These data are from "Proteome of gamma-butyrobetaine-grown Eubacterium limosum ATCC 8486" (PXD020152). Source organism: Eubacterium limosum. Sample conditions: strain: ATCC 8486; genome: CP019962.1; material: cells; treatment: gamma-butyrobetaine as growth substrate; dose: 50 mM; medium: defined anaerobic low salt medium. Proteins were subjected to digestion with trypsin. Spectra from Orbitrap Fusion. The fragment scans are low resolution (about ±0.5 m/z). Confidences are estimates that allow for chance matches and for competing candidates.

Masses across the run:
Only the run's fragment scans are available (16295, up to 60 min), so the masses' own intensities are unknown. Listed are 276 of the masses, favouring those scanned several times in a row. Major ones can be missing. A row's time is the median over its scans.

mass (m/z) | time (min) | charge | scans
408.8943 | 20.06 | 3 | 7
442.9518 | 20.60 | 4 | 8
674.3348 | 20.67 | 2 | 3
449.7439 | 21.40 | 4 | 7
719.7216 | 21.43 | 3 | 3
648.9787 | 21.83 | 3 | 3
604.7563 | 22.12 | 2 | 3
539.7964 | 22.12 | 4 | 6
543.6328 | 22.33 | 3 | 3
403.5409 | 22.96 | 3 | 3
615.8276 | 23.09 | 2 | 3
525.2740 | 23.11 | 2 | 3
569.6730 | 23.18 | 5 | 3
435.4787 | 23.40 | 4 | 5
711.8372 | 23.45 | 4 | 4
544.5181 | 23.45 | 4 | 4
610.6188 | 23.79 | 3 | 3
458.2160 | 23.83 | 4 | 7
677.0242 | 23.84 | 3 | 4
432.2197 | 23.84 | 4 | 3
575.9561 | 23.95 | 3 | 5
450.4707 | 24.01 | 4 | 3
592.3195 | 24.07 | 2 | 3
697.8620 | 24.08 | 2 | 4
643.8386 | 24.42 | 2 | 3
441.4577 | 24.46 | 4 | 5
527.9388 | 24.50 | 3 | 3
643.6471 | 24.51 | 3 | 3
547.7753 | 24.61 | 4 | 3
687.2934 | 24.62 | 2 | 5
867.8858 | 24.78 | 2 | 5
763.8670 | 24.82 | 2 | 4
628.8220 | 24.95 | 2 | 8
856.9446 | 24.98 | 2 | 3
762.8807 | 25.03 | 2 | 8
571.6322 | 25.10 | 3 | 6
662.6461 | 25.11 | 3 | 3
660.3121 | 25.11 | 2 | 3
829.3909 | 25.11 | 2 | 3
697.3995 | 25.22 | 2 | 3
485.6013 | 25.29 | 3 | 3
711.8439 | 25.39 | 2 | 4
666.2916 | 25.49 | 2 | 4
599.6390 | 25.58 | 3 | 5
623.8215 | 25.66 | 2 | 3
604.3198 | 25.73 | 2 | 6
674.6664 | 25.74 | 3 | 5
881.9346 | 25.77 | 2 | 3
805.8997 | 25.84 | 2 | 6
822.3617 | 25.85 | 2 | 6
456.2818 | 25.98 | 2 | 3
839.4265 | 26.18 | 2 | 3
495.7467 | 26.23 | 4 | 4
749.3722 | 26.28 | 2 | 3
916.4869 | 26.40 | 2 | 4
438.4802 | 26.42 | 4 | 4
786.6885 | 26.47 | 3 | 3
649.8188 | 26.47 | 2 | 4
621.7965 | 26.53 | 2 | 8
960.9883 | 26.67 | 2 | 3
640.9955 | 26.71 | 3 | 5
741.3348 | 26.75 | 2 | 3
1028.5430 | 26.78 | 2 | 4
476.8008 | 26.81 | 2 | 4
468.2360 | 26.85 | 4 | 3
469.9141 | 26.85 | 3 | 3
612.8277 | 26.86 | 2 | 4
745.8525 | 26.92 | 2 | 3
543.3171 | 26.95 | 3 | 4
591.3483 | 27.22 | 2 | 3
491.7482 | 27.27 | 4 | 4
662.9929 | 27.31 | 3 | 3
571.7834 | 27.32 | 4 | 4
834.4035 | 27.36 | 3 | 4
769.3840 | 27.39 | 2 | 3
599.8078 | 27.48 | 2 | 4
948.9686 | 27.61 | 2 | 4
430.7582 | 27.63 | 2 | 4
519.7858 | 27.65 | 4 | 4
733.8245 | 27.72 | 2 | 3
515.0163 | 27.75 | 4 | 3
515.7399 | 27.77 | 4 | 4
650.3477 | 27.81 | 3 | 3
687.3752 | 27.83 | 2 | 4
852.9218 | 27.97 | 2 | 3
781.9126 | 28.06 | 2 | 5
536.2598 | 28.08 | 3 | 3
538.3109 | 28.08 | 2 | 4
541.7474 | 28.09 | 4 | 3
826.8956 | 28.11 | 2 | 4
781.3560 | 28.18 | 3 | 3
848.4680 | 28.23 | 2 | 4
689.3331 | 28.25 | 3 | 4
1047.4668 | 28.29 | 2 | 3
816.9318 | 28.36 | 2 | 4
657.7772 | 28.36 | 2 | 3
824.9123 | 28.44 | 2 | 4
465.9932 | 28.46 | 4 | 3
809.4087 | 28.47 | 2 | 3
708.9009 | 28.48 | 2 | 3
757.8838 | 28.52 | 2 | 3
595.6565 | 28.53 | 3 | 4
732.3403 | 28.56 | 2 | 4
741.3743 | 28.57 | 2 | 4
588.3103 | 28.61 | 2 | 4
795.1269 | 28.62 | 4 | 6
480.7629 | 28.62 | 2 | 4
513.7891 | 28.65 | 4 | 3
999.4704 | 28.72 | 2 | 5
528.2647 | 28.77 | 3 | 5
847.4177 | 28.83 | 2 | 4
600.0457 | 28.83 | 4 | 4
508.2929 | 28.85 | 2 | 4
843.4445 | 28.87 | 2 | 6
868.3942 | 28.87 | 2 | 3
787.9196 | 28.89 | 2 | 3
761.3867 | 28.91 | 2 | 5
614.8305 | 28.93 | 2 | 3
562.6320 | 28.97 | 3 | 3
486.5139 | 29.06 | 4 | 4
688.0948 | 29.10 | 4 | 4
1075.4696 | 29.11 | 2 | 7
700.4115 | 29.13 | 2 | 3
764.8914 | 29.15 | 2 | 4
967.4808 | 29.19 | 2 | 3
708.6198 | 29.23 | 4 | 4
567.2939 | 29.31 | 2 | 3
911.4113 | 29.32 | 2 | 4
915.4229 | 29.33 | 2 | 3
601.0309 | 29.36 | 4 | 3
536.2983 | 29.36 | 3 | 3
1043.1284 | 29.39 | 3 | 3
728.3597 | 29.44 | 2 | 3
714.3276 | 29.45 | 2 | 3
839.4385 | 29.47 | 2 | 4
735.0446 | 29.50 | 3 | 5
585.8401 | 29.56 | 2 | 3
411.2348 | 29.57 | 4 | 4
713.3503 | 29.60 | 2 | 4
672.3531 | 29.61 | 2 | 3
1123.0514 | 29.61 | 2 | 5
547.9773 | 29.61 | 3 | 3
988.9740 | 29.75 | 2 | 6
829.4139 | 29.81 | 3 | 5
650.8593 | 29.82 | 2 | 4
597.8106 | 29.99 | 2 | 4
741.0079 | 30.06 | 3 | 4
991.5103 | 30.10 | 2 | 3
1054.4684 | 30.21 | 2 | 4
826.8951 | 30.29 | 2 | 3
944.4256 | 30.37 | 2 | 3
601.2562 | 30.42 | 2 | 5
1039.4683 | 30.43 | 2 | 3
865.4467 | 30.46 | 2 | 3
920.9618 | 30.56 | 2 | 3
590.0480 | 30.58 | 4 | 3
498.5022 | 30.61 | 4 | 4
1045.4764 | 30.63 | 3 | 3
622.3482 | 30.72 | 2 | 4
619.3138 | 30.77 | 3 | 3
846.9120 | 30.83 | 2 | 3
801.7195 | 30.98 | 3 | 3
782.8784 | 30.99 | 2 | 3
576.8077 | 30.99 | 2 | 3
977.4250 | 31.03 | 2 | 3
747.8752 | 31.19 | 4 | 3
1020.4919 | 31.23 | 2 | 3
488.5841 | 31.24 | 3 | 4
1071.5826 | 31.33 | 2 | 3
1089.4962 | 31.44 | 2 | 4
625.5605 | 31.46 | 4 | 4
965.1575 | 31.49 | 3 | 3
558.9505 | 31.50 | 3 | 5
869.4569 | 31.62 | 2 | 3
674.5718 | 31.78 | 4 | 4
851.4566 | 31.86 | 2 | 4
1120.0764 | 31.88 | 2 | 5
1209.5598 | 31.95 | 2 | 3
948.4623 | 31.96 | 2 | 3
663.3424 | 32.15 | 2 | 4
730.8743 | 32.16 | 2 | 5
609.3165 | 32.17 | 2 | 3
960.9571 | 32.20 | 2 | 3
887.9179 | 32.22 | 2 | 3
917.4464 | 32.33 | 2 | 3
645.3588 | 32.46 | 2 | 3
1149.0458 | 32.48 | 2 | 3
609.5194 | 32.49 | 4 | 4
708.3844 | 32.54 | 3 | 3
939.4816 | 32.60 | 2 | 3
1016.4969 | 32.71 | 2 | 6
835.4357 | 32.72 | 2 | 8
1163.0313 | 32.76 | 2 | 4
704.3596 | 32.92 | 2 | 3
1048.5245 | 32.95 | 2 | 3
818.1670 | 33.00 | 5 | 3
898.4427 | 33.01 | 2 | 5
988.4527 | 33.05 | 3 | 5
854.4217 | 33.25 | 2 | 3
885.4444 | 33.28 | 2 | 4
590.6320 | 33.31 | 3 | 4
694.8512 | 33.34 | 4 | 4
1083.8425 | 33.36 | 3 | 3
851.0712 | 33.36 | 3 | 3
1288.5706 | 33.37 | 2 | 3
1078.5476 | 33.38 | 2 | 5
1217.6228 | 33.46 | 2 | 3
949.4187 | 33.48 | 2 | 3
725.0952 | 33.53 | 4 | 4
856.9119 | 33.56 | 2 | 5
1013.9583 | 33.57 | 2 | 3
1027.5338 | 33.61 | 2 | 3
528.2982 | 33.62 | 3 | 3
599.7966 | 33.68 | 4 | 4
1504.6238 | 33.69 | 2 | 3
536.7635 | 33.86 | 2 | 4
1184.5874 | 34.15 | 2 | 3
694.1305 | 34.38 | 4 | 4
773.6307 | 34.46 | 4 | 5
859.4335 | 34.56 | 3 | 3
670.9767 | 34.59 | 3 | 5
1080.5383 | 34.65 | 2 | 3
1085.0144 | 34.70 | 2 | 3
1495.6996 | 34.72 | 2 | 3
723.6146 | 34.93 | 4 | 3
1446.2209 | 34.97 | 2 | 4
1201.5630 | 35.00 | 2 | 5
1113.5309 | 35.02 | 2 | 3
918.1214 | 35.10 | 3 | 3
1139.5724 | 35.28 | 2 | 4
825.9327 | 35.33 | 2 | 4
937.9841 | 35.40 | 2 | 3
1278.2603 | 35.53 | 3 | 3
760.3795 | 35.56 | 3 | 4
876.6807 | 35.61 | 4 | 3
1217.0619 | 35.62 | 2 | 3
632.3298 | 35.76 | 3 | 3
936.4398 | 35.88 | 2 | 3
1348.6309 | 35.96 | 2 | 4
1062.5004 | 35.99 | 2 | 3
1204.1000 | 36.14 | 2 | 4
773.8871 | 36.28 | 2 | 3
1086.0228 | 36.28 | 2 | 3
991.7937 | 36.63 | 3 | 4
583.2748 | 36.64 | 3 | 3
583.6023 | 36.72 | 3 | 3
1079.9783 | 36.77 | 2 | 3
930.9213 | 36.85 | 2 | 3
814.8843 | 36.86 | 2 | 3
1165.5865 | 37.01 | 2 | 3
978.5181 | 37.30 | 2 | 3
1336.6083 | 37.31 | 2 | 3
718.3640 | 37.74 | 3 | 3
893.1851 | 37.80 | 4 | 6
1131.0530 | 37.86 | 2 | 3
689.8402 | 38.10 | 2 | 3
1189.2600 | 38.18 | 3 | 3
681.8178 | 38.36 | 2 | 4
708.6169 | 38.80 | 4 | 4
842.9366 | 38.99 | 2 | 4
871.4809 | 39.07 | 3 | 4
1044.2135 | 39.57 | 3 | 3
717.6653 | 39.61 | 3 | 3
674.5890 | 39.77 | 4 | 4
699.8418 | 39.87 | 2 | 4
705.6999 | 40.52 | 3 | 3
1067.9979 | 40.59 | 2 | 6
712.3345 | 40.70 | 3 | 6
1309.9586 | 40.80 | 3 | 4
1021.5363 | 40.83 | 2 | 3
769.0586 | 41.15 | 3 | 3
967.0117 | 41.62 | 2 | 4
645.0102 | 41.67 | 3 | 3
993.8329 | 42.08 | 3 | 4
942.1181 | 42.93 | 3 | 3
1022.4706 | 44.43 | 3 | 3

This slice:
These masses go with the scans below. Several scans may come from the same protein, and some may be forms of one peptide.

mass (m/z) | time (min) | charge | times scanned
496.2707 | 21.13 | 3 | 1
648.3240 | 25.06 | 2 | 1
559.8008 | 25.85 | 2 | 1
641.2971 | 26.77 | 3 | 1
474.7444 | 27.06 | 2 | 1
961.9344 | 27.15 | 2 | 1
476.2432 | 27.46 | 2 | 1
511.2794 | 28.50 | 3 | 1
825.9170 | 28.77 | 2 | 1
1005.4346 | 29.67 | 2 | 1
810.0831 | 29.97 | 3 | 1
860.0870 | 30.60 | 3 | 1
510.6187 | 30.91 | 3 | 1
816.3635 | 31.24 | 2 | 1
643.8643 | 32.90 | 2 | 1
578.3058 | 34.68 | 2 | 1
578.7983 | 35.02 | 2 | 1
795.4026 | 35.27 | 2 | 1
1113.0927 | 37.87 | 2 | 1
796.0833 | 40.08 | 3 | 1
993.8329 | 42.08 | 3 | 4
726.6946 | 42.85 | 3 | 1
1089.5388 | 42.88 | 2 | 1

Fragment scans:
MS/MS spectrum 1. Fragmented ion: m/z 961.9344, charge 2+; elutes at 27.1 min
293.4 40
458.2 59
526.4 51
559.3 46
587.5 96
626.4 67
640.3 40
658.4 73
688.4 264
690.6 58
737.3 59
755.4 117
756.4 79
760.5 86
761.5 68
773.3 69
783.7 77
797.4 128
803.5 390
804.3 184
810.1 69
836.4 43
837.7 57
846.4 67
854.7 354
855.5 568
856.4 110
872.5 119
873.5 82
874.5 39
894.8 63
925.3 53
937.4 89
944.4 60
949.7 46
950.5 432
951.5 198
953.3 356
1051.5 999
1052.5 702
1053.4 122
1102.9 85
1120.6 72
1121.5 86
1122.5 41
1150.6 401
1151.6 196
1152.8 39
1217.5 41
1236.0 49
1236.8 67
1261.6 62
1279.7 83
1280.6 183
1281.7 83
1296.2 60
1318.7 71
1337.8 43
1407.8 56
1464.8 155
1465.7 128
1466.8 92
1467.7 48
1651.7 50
Peptide call: TLN(+0.98)EGQEVTFDTEEGPR [95%]
Fragment assignments: 458.2 = y4, 526.4 = y9(2+), 587.5 = y5, 626.4 = b6-H2O, 640.3 = y11(2+), 688.4 = y6, 755.4 = b7-H2O, 773.3 = b7, 797.4 = y14(2+), 803.5 = y7, 804.3 = y7 13C, 872.5 = b8, 873.5 = b8 13C, 950.5 = y8, 951.5 = y8 13C, 953.3 = p-H2O(2+), 1051.5 = y9, 1052.5 = y9 13C, 1120.6 = b10, 1150.6 = y10, 1151.6 = y10 13C, 1217.5 = b11-H2O, 1261.6 = y11-H2O, 1279.7 = y11, 1318.7 = b12-H2O, 1407.8 = y12, 1464.8 = y13, 1651.7 = b15

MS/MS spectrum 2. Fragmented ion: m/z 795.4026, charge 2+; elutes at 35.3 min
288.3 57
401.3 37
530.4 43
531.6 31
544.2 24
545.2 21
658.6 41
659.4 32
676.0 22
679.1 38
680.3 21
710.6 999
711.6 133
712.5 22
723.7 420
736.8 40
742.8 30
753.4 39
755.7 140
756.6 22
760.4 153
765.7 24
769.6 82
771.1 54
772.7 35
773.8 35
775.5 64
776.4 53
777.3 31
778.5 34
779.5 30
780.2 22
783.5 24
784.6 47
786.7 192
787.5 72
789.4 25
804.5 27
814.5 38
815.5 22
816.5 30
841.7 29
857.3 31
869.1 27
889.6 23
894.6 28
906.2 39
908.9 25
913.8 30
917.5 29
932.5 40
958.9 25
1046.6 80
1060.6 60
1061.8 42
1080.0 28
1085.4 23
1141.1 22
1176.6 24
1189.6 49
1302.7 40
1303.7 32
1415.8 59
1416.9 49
Peptide call: GLPFEEMQQEILR [99%]
Fragment assignments: 288.3 = y2, 401.3 = y3, 530.4 = y4, 658.6 = y5, 710.6 = y11(2+), 769.6 = y6-NH3, 804.5 = b7, 917.5 = y7, 932.5 = b8, 1046.6 = y8, 1060.6 = b9, 1061.8 = b9 13C, 1189.6 = b10, 1302.7 = b11, 1303.7 = b11 13C, 1415.8 = b12, 1416.9 = b12 13C

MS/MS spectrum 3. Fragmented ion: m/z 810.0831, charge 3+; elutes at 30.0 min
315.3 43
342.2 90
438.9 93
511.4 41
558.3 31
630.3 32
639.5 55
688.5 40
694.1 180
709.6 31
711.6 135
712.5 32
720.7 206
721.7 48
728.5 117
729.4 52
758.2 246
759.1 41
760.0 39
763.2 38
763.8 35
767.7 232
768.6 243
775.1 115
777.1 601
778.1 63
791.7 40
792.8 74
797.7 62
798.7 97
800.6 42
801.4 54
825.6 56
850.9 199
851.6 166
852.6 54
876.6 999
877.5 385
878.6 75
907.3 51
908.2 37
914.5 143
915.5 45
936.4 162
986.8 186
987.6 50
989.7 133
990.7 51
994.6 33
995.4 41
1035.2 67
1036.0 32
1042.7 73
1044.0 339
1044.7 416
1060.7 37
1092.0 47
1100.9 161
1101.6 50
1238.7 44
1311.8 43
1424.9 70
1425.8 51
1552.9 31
Peptide call: NNIDTGIWKPQTAIPSESELSK [99%]
Fragment assignments: 342.2 = b3, 438.9 = y8(2+), 558.3 = b5, 694.1 = y13(2+), 711.6 = b13-H2O(2+), 720.7 = b13(2+), 728.5 = b7, 729.4 = b7 13C, 758.2 = y14(2+), 777.1 = b14(2+), 825.6 = b15(2+), 850.9 = y15(2+), 876.6 = y8, 877.5 = y8 13C, 914.5 = b8, 915.5 = b8 13C, 936.4 = y17(2+), 986.8 = y18(2+), 989.7 = y9, 990.7 = y9 13C, 1035.2 = y19-H2O(2+), 1044.0 = y19(2+), 1060.7 = y10, 1100.9 = y20(2+), 1552.9 = b14

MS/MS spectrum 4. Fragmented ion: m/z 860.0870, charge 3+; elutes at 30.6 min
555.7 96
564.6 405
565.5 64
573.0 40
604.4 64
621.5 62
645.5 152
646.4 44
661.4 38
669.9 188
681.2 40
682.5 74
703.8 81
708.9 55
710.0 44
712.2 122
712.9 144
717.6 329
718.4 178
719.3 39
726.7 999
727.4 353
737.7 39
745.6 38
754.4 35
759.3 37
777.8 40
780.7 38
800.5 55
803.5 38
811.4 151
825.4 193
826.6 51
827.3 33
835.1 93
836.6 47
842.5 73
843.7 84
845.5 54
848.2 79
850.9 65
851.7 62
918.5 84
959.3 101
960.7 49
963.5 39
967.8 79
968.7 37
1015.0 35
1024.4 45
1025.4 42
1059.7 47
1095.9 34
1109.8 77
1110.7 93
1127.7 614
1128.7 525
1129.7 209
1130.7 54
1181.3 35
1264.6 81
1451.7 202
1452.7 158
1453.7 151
Peptide call: RSPENTDEFM(+15.99)DIPANTVIASVGAK [90%]
Fragment assignments: 564.6 = y12(2+), 645.5 = y7, 646.4 = y7 13C, 669.9 = b11(2+) or y14-NH3(2+), 717.6 = b12-H2O(2+), 726.7 = b12(2+), 800.5 = b7, 825.4 = y16(2+), 845.5 = y9, 959.3 = y10 or b17-NH3(2+), 967.8 = b17(2+), 1110.7 = y21-H2O(2+) or y12-NH3, 1127.7 = y12, 1128.7 = y12 13C, 1181.3 = b22(2+), 1451.7 = b12, 1452.7 = b12 13C

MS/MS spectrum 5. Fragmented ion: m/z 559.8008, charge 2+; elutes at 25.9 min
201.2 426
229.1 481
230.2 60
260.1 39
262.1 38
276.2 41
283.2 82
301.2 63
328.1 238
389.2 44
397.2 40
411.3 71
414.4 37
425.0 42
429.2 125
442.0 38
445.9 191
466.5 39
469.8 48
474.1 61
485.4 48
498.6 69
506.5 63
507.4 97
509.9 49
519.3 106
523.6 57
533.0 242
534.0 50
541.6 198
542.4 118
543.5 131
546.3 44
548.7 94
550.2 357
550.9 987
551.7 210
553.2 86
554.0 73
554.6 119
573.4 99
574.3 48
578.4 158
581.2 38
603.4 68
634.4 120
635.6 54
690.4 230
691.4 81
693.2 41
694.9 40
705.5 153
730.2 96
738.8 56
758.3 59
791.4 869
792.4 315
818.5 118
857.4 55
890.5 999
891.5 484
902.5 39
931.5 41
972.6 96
Peptide call: DIVTSDVIEK [99%]
Fragment assignments: 201.2 = a2, 229.1 = b2, 276.2 = y2, 328.1 = b3, 389.2 = y3, 411.3 = b4-H2O, 429.2 = b4, 445.9 = y8(2+), 550.9 = p-H2O(2+), 603.4 = y5, 690.4 = y6, 691.4 = y6 13C, 791.4 = y7, 792.4 = y7 13C, 890.5 = y8, 891.5 = y8 13C, 972.6 = b9

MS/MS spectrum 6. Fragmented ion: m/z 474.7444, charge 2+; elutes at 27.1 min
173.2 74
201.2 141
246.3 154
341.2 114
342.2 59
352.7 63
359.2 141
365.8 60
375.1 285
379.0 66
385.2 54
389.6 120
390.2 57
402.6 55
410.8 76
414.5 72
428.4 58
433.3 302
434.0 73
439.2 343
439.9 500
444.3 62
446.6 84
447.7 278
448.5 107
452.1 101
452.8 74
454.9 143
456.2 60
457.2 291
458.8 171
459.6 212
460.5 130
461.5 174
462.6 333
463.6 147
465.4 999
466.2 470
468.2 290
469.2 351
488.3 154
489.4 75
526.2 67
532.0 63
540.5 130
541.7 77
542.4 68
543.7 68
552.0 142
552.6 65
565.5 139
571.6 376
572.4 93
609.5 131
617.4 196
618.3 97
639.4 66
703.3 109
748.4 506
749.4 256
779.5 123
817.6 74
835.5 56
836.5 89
Peptide call: LSMEELAR [95%]
Fragment assignments: 173.2 = a2, 201.2 = b2, 246.3 = y2, 341.2 = y3-H2O, 359.2 = y3, 465.4 = p-H2O(2+), 488.3 = y4, 617.4 = y5, 618.3 = y5 13C, 703.3 = b6, 748.4 = y6, 749.4 = y6 13C, 835.5 = y7

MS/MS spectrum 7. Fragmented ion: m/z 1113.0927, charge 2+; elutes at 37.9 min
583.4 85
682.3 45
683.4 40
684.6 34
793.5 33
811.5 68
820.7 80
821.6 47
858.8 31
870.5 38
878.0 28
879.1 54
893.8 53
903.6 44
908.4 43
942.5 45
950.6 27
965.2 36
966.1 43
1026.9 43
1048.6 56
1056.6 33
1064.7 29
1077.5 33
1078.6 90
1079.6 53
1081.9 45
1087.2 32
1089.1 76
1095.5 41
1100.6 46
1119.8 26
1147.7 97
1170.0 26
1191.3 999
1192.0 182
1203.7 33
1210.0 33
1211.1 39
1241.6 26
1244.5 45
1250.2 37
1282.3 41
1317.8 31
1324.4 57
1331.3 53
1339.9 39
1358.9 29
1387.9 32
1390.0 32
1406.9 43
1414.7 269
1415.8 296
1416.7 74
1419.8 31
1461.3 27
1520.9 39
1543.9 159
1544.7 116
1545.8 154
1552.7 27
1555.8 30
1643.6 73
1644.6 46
Peptide call: DLQILVEPGIVEVDGGLMEAK [99%]
Fragment assignments: 583.4 = b5, 793.5 = b7-H2O, 811.5 = b7, 1048.6 = y10, 1078.6 = b10, 1079.6 = b10 13C, 1147.7 = y11, 1317.8 = y13, 1387.9 = b13-H2O, 1414.7 = y14, 1415.8 = y14 13C, 1520.9 = b14, 1543.9 = y15, 1544.7 = y15 13C

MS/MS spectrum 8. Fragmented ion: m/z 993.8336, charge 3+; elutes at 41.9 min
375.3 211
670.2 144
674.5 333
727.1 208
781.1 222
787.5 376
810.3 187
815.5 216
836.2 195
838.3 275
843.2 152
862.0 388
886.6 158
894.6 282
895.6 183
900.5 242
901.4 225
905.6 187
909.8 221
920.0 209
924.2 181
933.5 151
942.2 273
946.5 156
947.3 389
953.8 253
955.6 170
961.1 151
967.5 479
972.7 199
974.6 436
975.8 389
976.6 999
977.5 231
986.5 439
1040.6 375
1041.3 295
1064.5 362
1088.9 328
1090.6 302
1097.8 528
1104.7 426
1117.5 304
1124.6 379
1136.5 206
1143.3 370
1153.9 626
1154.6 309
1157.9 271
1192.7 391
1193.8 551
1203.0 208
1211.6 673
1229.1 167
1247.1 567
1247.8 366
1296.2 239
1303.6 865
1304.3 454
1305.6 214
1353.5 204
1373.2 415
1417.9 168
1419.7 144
Peptide call: ANIFAERPSEDEISDIYELIDAIVEK [90%]
Fragment assignments: 375.3 = y3, 674.5 = y6, 787.5 = y7, 838.3 = b15(2+), 894.6 = b16(2+) or y23(3+), 900.5 = y8, 924.2 = y16-H2O(2+), 986.5 = b9, 1040.6 = b18(2+), 1153.9 = b20(2+), 1192.7 = y10, 1247.1 = b22(2+), 1303.6 = b23(2+), 1305.6 = y11

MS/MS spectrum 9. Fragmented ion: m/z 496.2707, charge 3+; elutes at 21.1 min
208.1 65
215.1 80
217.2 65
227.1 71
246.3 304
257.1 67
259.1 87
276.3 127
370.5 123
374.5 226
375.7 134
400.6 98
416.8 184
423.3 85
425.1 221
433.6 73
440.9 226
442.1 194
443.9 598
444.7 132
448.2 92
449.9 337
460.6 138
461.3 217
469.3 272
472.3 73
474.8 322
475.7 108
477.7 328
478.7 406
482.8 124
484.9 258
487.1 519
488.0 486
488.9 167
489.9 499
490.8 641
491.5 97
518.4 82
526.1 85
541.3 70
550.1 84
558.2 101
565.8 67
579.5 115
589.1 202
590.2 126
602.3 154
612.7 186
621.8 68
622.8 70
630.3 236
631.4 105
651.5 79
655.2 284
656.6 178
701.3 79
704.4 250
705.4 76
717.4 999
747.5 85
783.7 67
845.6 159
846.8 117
Peptide call: GRVEVNKDTLEAR [99%]
Fragment assignments: 246.3 = y2, 416.8 = y7(2+), 425.1 = b4-NH3 or y11(3+), 449.9 = b8(2+), 541.3 = b5, 589.1 = y5, 655.2 = b6, 656.6 = b12(2+)

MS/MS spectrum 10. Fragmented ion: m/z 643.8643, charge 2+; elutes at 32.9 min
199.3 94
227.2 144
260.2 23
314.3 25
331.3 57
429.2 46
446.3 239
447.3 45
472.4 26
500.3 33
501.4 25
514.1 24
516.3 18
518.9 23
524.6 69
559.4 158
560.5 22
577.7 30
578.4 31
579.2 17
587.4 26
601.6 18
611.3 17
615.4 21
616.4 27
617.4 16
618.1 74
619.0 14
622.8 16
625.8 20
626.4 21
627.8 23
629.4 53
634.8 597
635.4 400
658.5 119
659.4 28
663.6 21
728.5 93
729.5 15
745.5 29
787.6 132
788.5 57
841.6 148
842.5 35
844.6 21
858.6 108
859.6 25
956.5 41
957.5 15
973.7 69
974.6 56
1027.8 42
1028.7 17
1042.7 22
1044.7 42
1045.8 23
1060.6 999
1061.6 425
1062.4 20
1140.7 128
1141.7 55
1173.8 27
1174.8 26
Peptide call: ILSDAEVLDALK [99%]
Fragment assignments: 199.3 = a2, 227.2 = b2, 260.2 = y2, 331.3 = y3, 446.3 = y4, 447.3 = y4 13C, 472.4 = a5, 500.3 = b5, 559.4 = y5, 560.5 = y5 13C, 587.4 = y11(2+), 629.4 = b6, 634.8 = p-H2O(2+), 658.5 = y6, 659.4 = y6 13C, 728.5 = b7, 729.5 = b7 13C, 787.6 = y7, 788.5 = y7 13C, 841.6 = b8, 842.5 = b8 13C, 858.6 = y8, 859.6 = y8 13C, 973.7 = y9, 1060.6 = y10, 1061.6 = y10 13C, 1140.7 = b11, 1141.7 = b11 13C, 1173.8 = y11

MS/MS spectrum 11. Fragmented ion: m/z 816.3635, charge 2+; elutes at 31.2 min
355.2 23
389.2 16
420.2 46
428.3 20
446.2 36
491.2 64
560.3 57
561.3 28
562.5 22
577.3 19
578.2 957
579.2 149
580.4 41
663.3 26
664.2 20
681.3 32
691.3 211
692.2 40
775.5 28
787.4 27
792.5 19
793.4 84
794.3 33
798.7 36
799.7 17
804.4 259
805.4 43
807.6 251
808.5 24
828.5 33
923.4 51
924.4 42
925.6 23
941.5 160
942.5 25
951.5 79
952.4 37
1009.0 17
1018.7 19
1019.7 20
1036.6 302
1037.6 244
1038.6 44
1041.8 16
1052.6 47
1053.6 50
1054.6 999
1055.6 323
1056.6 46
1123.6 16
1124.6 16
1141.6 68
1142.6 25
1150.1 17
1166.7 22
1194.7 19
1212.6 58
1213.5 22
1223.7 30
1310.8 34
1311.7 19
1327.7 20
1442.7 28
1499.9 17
Peptide call: GTYSGNTFLISADDGN [99%]
Fragment assignments: 420.2 = y4, 491.2 = y5, 560.3 = y6-H2O, 578.2 = y6, 579.2 = y6 13C, 663.3 = b7-H2O, 681.3 = b7, 691.3 = y7, 692.2 = y7 13C, 787.4 = y8-NH3, 804.4 = y8, 805.4 = y8 13C, 807.6 = p-H2O(2+), 828.5 = b8, 923.4 = b9-H2O, 941.5 = b9, 942.5 = b9 13C, 951.5 = y9, 952.4 = y9 13C, 1036.6 = b10-H2O, 1037.6 = b10-H2O 13C, 1052.6 = y10, 1054.6 = b10, 1055.6 = b10 13C, 1123.6 = b11-H2O, 1141.6 = b11, 1142.6 = b11 13C, 1166.7 = y11, 1212.6 = b12, 1213.5 = b12 13C, 1223.7 = y12, 1327.7 = b13, 1442.7 = b14

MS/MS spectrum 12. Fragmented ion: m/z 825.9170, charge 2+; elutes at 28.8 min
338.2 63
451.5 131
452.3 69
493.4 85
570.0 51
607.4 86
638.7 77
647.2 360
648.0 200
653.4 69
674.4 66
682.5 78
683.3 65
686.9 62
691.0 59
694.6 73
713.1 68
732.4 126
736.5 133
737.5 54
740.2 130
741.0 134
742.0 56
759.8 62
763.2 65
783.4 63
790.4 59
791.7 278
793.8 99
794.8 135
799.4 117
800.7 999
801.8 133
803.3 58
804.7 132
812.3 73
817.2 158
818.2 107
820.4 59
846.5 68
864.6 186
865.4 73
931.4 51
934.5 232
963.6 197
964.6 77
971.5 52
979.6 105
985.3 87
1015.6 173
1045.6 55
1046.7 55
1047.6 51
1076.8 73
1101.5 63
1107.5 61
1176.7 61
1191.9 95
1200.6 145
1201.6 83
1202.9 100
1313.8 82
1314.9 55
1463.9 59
Peptide call: TAC(+57.02)QNLVQEGVLYR [99%]
Fragment assignments: 338.2 = y2, 451.5 = y3, 607.4 = y5, 736.5 = y6, 737.5 = y6 13C, 740.2 = y12(2+), 817.2 = p-H2O(2+), 846.5 = y7-H2O, 864.6 = y7, 865.4 = y7 13C, 963.6 = y8, 964.6 = y8 13C, 1076.8 = y9, 1101.5 = b10, 1200.6 = b11, 1201.6 = b11 13C, 1313.8 = b12, 1314.9 = b12 13C

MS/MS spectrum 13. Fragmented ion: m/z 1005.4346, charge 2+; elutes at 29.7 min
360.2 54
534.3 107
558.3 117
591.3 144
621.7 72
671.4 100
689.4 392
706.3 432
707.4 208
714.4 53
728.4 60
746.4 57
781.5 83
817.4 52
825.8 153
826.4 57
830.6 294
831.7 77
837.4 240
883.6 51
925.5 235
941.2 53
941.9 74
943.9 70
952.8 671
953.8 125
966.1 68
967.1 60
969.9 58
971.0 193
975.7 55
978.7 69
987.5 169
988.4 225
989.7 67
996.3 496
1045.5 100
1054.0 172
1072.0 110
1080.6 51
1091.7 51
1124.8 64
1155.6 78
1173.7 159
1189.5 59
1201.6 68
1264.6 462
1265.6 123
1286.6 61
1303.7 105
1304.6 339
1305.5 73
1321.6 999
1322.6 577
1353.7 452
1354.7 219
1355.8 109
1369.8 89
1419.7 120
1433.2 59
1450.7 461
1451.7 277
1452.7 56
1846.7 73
Peptide call: MLDSLEGPSDQMN(+0.98)GNWSK [99%]
Fragment assignments: 360.2 = b3, 534.3 = y4, 591.3 = y5, 671.4 = b6-H2O, 689.4 = b6, 706.3 = y6, 707.4 = y6 13C, 728.4 = b7-H2O, 746.4 = b7, 825.8 = y15(2+), 837.4 = y7, 883.6 = y16(2+), 996.3 = p-H2O(2+), 1045.5 = b10, 1080.6 = y9, 1155.6 = b11-H2O, 1173.7 = b11, 1264.6 = y11, 1265.6 = y11 13C, 1286.6 = b12-H2O, 1304.6 = b12, 1305.5 = b12 13C, 1321.6 = y12, 1322.6 = y12 13C, 1419.7 = b13, 1450.7 = y13, 1451.7 = y13 13C, 1846.7 = b17-NH3

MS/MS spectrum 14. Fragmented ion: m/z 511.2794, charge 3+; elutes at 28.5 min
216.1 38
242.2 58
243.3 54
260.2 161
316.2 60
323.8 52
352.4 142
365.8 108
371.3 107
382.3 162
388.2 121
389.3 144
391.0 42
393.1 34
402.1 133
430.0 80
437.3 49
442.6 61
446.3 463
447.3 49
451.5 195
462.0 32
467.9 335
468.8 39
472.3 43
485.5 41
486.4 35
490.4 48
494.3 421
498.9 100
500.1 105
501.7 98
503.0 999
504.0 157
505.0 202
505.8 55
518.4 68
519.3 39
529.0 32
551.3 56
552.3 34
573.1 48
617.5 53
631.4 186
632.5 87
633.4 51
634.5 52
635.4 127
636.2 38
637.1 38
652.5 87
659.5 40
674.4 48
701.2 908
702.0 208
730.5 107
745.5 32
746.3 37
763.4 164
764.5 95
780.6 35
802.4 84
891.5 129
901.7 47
Peptide call: SKEESLQVIEEKI [99%]
Fragment assignments: 216.1 = b2, 242.2 = y2-H2O, 260.2 = y2, 365.8 = y6(2+), 371.3 = y3-H2O, 389.3 = y3, 402.1 = b7(2+), 430.0 = y7(2+), 446.3 = a4, 451.5 = b8(2+), 467.9 = b12(3+), 498.9 = b9-H2O(2+), 518.4 = y4, 631.4 = y5, 632.5 = y5 13C, 637.1 = b11(2+), 674.4 = b6, 701.2 = b12(2+), 730.5 = y6, 802.4 = b7, 901.7 = b8

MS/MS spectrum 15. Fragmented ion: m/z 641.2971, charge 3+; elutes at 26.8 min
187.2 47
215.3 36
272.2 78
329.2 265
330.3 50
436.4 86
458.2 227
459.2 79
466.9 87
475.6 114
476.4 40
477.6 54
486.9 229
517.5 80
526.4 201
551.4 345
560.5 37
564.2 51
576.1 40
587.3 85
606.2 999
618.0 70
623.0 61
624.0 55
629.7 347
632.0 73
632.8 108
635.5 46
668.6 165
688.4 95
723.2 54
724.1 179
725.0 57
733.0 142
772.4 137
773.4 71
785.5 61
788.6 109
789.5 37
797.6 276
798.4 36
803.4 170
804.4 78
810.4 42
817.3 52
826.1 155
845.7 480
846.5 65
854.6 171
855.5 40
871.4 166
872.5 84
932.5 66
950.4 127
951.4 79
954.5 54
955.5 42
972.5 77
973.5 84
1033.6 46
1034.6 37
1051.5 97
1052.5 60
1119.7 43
Relative to scan 1, the neutral mass is about 0.98 Da lighter. The peaks in common include scan 1's y5, y6, y7, y8, y9 and y9(2+).
Peptide call: TLNEGQEVTFDTEEGPR [99%]
Fragment assignments: 187.2 = a2, 215.3 = b2, 272.2 = y2, 329.2 = y3 or b3, 436.4 = b8(2+), 458.2 = y4 or b4, 466.9 = y8-H2O(2+), 475.6 = y8(2+), 486.9 = b9(2+), 517.5 = y9-H2O(2+), 526.4 = y9(2+), 551.4 = b10-H2O(2+), 560.5 = b10(2+), 587.3 = y5, 618.0 = b11(2+), 668.6 = b12(2+), 688.4 = y6, 724.1 = b13-H2O(2+) or y13-H2O(2+), 733.0 = y13(2+) or b13(2+), 772.4 = b7, 773.4 = b7 13C, 788.6 = b14-H2O(2+) or y14-H2O(2+), 797.6 = y14(2+) or b14(2+), 803.4 = y7, 804.4 = y7 13C, 826.1 = b15(2+), 845.7 = y15-H2O(2+), 854.6 = y15(2+), 871.4 = b8, 872.5 = b8 13C, 950.4 = y8, 951.4 = y8 13C, 954.5 = b9-H2O, 972.5 = b9, 1051.5 = y9, 1052.5 = y9 13C, 1119.7 = b10

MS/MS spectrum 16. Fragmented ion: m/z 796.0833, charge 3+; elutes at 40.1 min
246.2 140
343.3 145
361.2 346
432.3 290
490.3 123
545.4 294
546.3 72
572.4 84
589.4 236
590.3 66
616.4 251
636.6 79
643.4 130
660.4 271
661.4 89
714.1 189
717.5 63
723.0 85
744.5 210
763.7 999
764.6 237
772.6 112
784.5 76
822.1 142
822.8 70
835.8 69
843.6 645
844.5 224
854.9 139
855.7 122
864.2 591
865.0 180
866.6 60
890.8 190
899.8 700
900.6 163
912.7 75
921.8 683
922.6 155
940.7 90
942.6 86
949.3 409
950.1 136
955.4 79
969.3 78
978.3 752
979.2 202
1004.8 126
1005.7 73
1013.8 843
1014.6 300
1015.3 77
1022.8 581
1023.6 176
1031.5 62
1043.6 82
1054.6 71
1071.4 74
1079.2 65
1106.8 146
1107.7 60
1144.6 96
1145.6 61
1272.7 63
Peptide call: DNIFVAGDAQLGAATVVQAIADAR [99%]
Fragment assignments: 246.2 = y2, 343.3 = b3 or y3-H2O, 361.2 = y3, 432.3 = y4, 490.3 = b4, 545.4 = y5, 546.3 = y5 13C, 572.4 = b5-NH3, 589.4 = b5, 590.3 = b5 13C, 616.4 = y6, 643.4 = b6-NH3, 660.4 = b6, 661.4 = b6 13C, 714.1 = b15-H2O(2+), 717.5 = b7, 723.0 = b15(2+), 744.5 = y7, 763.7 = b16-H2O(2+), 772.6 = b16(2+), 822.1 = b17(2+), 835.8 = y17(2+), 843.6 = y8, 844.5 = y8 13C, 864.2 = y18(2+), 899.8 = y19(2+), 912.7 = b19-H2O(2+), 921.8 = b19(2+), 942.6 = y9, 949.3 = y20(2+), 969.3 = b20-H2O(2+), 978.3 = b20(2+), 1004.8 = b21-H2O(2+), 1013.8 = b21(2+), 1022.8 = y21(2+), 1031.5 = b10, 1043.6 = y10, 1079.2 = y22(2+), 1106.8 = b23(2+), 1144.6 = b11, 1145.6 = b11 13C, 1272.7 = b13

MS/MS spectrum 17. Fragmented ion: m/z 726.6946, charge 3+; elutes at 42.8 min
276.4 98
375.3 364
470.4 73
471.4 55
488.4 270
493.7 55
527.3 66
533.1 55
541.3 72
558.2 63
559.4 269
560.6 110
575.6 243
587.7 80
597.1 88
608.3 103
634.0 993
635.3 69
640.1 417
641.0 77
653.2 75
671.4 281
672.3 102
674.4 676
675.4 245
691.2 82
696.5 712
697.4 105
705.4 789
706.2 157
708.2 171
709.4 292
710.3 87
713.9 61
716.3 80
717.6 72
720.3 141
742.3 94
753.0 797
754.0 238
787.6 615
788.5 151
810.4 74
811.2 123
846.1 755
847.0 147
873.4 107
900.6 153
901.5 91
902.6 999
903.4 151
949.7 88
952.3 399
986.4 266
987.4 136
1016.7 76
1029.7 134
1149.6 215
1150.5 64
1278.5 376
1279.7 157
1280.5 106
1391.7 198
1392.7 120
Relative to scan 8, the neutral mass is about 801.42 Da lighter. Shared peaks include scan 8's y3, y6, y7 and y8. Shifted by that mass, divided by the ion's charge: that scan's b18(2+) to 640.1 (b11(2+) here), b20(2+) to 753.0 (b13(2+) here), b22(2+) to 846.1 (b15(2+) here), b23(2+) to 902.6 (b16(2+) here).
Peptide call: PSEDEISDIYELIDAIVEK [99%]
Fragment assignments: 375.3 = y3, 470.4 = y4-H2O, 488.4 = y4, 493.7 = b9(2+), 558.2 = b5, 559.4 = y5, 575.6 = b10(2+), 597.1 = y10(2+), 640.1 = b11(2+), 671.4 = b6, 672.3 = b6 13C, 674.4 = y6, 675.4 = y6 13C, 696.5 = b12(2+), 753.0 = b13(2+), 787.6 = y7, 788.5 = y7 13C, 810.4 = b14(2+), 811.2 = y14(2+), 846.1 = b15(2+), 873.4 = b8, 900.6 = y8, 901.5 = y8 13C, 902.6 = b16(2+), 952.3 = b17(2+), 986.4 = b9, 987.4 = b9 13C, 1016.7 = b18(2+), 1029.7 = y9, 1149.6 = b10, 1150.5 = b10 13C, 1278.5 = b11, 1279.7 = b11 13C, 1391.7 = b12, 1392.7 = b12 13C

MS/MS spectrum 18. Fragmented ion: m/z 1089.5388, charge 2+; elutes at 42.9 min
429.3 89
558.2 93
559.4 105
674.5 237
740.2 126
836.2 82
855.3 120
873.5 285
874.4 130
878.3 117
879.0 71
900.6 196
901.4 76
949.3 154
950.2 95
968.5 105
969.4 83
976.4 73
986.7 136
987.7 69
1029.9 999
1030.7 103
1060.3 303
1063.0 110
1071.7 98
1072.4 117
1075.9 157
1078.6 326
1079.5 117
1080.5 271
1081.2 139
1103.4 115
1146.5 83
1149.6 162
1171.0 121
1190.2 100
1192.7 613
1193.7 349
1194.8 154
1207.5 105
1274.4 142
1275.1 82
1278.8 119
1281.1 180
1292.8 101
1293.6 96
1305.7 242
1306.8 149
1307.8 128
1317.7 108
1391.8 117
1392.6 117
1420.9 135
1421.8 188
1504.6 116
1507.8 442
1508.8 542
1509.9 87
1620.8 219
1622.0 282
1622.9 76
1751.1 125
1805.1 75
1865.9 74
The same neutral mass as scan 17, in a different charge state and at about the same time. Recurring here: that scan's b5, b8, b10, b12, y5, y6, y8 and y9.
Peptide call: PSEDEISDIYELIDAIVEK [99%]
Fragment assignments: 429.3 = b4, 558.2 = b5, 559.4 = y5, 674.5 = y6, 873.5 = b8, 874.4 = b8 13C, 900.6 = y8, 901.4 = y8 13C, 968.5 = b9-H2O, 969.4 = b9-H2O 13C, 1029.9 = y9, 1030.7 = y9 13C, 1080.5 = p-H2O(2+), 1149.6 = b10, 1192.7 = y10, 1193.7 = y10 13C, 1305.7 = y11, 1306.8 = y11 13C, 1391.8 = b12, 1392.6 = b12 13C, 1420.9 = y12, 1507.8 = y13, 1620.8 = y14

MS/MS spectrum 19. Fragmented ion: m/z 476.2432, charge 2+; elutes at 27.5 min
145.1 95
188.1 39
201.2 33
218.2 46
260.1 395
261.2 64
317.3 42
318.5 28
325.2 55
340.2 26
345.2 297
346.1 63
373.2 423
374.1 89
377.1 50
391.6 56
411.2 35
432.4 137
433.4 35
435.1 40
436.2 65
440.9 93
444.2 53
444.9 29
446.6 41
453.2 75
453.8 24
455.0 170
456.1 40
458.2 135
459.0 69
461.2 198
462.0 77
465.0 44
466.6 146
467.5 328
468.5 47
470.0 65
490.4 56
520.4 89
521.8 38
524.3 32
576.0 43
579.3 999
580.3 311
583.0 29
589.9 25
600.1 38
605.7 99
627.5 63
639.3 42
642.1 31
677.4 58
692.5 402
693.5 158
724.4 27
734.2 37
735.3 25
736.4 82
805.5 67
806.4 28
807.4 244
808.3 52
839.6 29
Peptide call: SGDIFDVAK [99%]
Fragment assignments: 145.1 = b2, 201.2 = y2-NH3, 218.2 = y2, 260.1 = b3, 317.3 = y3, 345.2 = a4, 373.2 = b4, 374.1 = b4 13C, 432.4 = y4, 433.4 = y4 13C, 467.5 = p-H2O(2+), 520.4 = b5, 579.3 = y5, 580.3 = y5 13C, 692.5 = y6, 693.5 = y6 13C, 805.5 = b8, 806.4 = b8 13C, 807.4 = y7, 808.3 = y7 13C

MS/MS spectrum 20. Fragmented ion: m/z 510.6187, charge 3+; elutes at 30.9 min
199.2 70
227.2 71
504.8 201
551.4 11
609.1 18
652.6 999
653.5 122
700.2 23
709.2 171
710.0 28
Peptide call: ILSDAEVLDALKDK [90%]
Fragment assignments: 199.2 = a2, 227.2 = b2, 504.8 = p-H2O(3+), 652.6 = y12(2+), 709.2 = y13(2+)

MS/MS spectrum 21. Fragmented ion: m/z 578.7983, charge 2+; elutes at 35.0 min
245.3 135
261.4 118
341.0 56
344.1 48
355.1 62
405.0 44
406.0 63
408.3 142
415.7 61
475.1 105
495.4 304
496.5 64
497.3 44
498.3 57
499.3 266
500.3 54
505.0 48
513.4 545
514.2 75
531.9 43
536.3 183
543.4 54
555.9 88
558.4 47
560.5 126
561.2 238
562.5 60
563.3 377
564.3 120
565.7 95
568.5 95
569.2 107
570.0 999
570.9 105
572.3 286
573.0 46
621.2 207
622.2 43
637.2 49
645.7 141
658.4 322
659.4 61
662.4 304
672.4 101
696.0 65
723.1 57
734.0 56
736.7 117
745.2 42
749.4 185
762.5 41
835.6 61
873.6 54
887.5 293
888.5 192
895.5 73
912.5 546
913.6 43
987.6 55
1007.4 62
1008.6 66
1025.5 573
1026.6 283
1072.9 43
Peptide call: AVVN(+0.98)NYSYLL [65%] / AVVNN(+0.98)YSYLL [35%]
The fragments leave the site open.
Fragment assignments (top candidate): 245.3 = y2, 408.3 = y3, 495.4 = y4, 496.5 = y4 13C, 499.3 = b5, 500.3 = b5 13C, 570.0 = p-H2O(2+), 658.4 = y5, 659.4 = y5 13C, 662.4 = b6, 749.4 = b7, 887.5 = y7, 888.5 = y7 13C, 895.5 = b8-NH3, 912.5 = b8, 913.6 = b8 13C, 1008.6 = b9-NH3, 1025.5 = b9, 1026.6 = b9 13C

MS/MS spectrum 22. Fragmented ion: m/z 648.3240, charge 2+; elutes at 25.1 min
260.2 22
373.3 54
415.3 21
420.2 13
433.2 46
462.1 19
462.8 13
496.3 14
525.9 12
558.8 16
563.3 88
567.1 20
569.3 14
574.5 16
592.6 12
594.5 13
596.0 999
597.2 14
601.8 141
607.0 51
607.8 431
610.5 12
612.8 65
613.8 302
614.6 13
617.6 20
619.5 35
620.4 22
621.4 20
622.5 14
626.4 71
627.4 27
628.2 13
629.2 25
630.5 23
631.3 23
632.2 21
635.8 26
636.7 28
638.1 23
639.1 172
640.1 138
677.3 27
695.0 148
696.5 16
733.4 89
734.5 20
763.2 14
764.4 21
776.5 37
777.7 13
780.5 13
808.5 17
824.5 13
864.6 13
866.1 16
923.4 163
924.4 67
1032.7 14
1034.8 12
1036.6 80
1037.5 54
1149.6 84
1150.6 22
Peptide call: RYQDNMDILK [80%]
Fragment assignments: 260.2 = y2, 373.3 = y3, 563.3 = b4, 619.5 = y5, 639.1 = p-H2O(2+), 677.3 = b5, 733.4 = y6, 734.5 = y6 13C, 923.4 = b7, 924.4 = b7 13C, 1036.6 = b8, 1037.5 = b8 13C, 1149.6 = b9, 1150.6 = b9 13C

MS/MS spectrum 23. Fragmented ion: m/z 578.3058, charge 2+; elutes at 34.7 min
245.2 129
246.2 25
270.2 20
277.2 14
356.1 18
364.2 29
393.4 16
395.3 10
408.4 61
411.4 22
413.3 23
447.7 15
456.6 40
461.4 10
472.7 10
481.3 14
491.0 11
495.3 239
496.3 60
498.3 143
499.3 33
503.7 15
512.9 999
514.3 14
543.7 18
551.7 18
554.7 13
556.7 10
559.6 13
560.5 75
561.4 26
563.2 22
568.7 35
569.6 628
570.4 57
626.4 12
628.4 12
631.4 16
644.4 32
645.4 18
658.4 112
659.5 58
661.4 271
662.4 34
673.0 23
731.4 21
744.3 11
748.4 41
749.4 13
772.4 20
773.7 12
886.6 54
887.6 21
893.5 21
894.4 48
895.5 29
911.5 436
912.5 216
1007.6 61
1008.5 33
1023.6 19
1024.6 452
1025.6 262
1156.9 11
Peptide call: AVVNNYSYLL [99%]
Fragment assignments: 245.2 = y2, 270.2 = b3, 408.4 = y3, 495.3 = y4, 496.3 = y4 13C, 498.3 = b5, 499.3 = b5 13C, 569.6 = p-H2O(2+), 644.4 = b6-NH3, 658.4 = y5, 659.5 = y5 13C, 661.4 = b6, 662.4 = b6 13C, 731.4 = b7-NH3, 748.4 = b7, 749.4 = b7 13C, 886.6 = y7, 887.6 = y7 13C, 893.5 = b8-H2O, 894.4 = b8-NH3, 895.5 = b8-NH3 13C, 911.5 = b8, 912.5 = b8 13C, 1007.6 = b9-NH3, 1008.5 = b9-NH3 13C, 1024.6 = b9, 1025.6 = b9 13C

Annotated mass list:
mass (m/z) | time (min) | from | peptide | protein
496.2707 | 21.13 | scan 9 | GRVEVNKDTLEAR | Selenate reductase subunit YgfK (A0AAC9QXC5)
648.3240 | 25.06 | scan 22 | RYQDNMDILK (uncertain) | CarD family transcriptional regulator (A0A1H0R952), if the peptide is right
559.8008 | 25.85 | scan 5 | DIVTSDVIEK | CarD family transcriptional regulator (A0A1H0R952)
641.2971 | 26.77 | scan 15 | TLNEGQEVTFDTEEGPR | Cold-shock protein (A0AAC9QUR8)
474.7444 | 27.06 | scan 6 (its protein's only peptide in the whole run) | LSMEELAR | XRE family transcriptional regulator (A0ABT5UJT7) (rests on one peptide)
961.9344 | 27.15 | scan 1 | TLN(+0.98)EGQEVTFDTEEGPR | Cold-shock protein (A0AAC9QUR8)
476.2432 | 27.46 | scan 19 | SGDIFDVAK | CarD family transcriptional regulator (A0A1H0R952)
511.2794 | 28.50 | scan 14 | SKEESLQVIEEKI | CarD family transcriptional regulator (A0A1H0R952)
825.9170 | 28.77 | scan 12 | TAC(+57.02)QNLVQEGVLYR | Transcriptional regulator (A0AAC9QTA3)
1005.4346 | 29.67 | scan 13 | MLDSLEGPSDQMN(+0.98)GNWSK | CarD family transcriptional regulator (A0A1H0R952)
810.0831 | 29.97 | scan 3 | NNIDTGIWKPQTAIPSESELSK | Transcriptional regulator (A0AAC9QTA3)
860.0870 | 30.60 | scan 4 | RSPENTDEFM(+15.99)DIPANTVIASVGAK | Selenate reductase subunit YgfK (A0AAC9QXC5)
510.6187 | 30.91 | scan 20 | ILSDAEVLDALKDK | Nucleoside triphosphate pyrophosphohydrolase (A0AAC9QYY3)
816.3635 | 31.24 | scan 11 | GTYSGNTFLISADDGN | Nucleoside triphosphate pyrophosphohydrolase (A0AAC9QYY3)
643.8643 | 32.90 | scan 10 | ILSDAEVLDALK | Nucleoside triphosphate pyrophosphohydrolase (A0AAC9QYY3)
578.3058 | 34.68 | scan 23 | AVVNNYSYLL | Selenate reductase subunit YgfK (A0AAC9QXC5)
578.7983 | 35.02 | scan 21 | AVVN(+0.98)NYSYLL (site uncertain) | Selenate reductase subunit YgfK (A0AAC9QXC5)
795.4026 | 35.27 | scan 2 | GLPFEEMQQEILR | Histidine phosphatase family protein (A0AAC9QRD7)
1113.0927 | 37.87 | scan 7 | DLQILVEPGIVEVDGGLMEAK | Histidine phosphatase family protein (A0AAC9QRD7)
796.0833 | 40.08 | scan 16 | DNIFVAGDAQLGAATVVQAIADAR | Selenate reductase subunit YgfK (A0AAC9QXC5)
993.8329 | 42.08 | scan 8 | ANIFAERPSEDEISDIYELIDAIVEK | Nucleoside triphosphate pyrophosphohydrolase (A0AAC9QYY3)
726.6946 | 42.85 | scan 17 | PSEDEISDIYELIDAIVEK | Nucleoside triphosphate pyrophosphohydrolase (A0AAC9QYY3)
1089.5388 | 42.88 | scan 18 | PSEDEISDIYELIDAIVEK | Nucleoside triphosphate pyrophosphohydrolase (A0AAC9QYY3)

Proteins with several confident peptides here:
- Scans 2 and 7: 2 peptides of Histidine phosphatase family protein (B2M23_01390, A0AAC9QRD7). These scans cover residues 71-91 and 163-175 of its 224 residues.
- Scans 3 and 12: 2 peptides of Transcriptional regulator (B2M23_07000, A0AAC9QTA3). These scans cover residues 22-43 and 54-67 of its 244 residues.
- Scans 4, 9, 16, 21 and 23: 4 peptides of Selenate reductase subunit YgfK (B2M23_18870, A0AAC9QXC5). These scans cover residues 752-775, 792-828 and 989-998 of its 998 residues.
- Scans 5, 13, 14 and 19: 4 peptides of CarD family transcriptional regulator (B2M23_01305, A0A1H0R952). These scans cover residues 59-86, 97-105 and 145-157 of its 157 residues. Scan 22 may belong here too.
- Scans 8, 10, 11, 17, 18 and 20: 5 peptides of Nucleoside triphosphate pyrophosphohydrolase (B2M23_20685, A0AAC9QYY3). These scans cover residues 28-41, 46-71 and 91-106 of its 106 residues.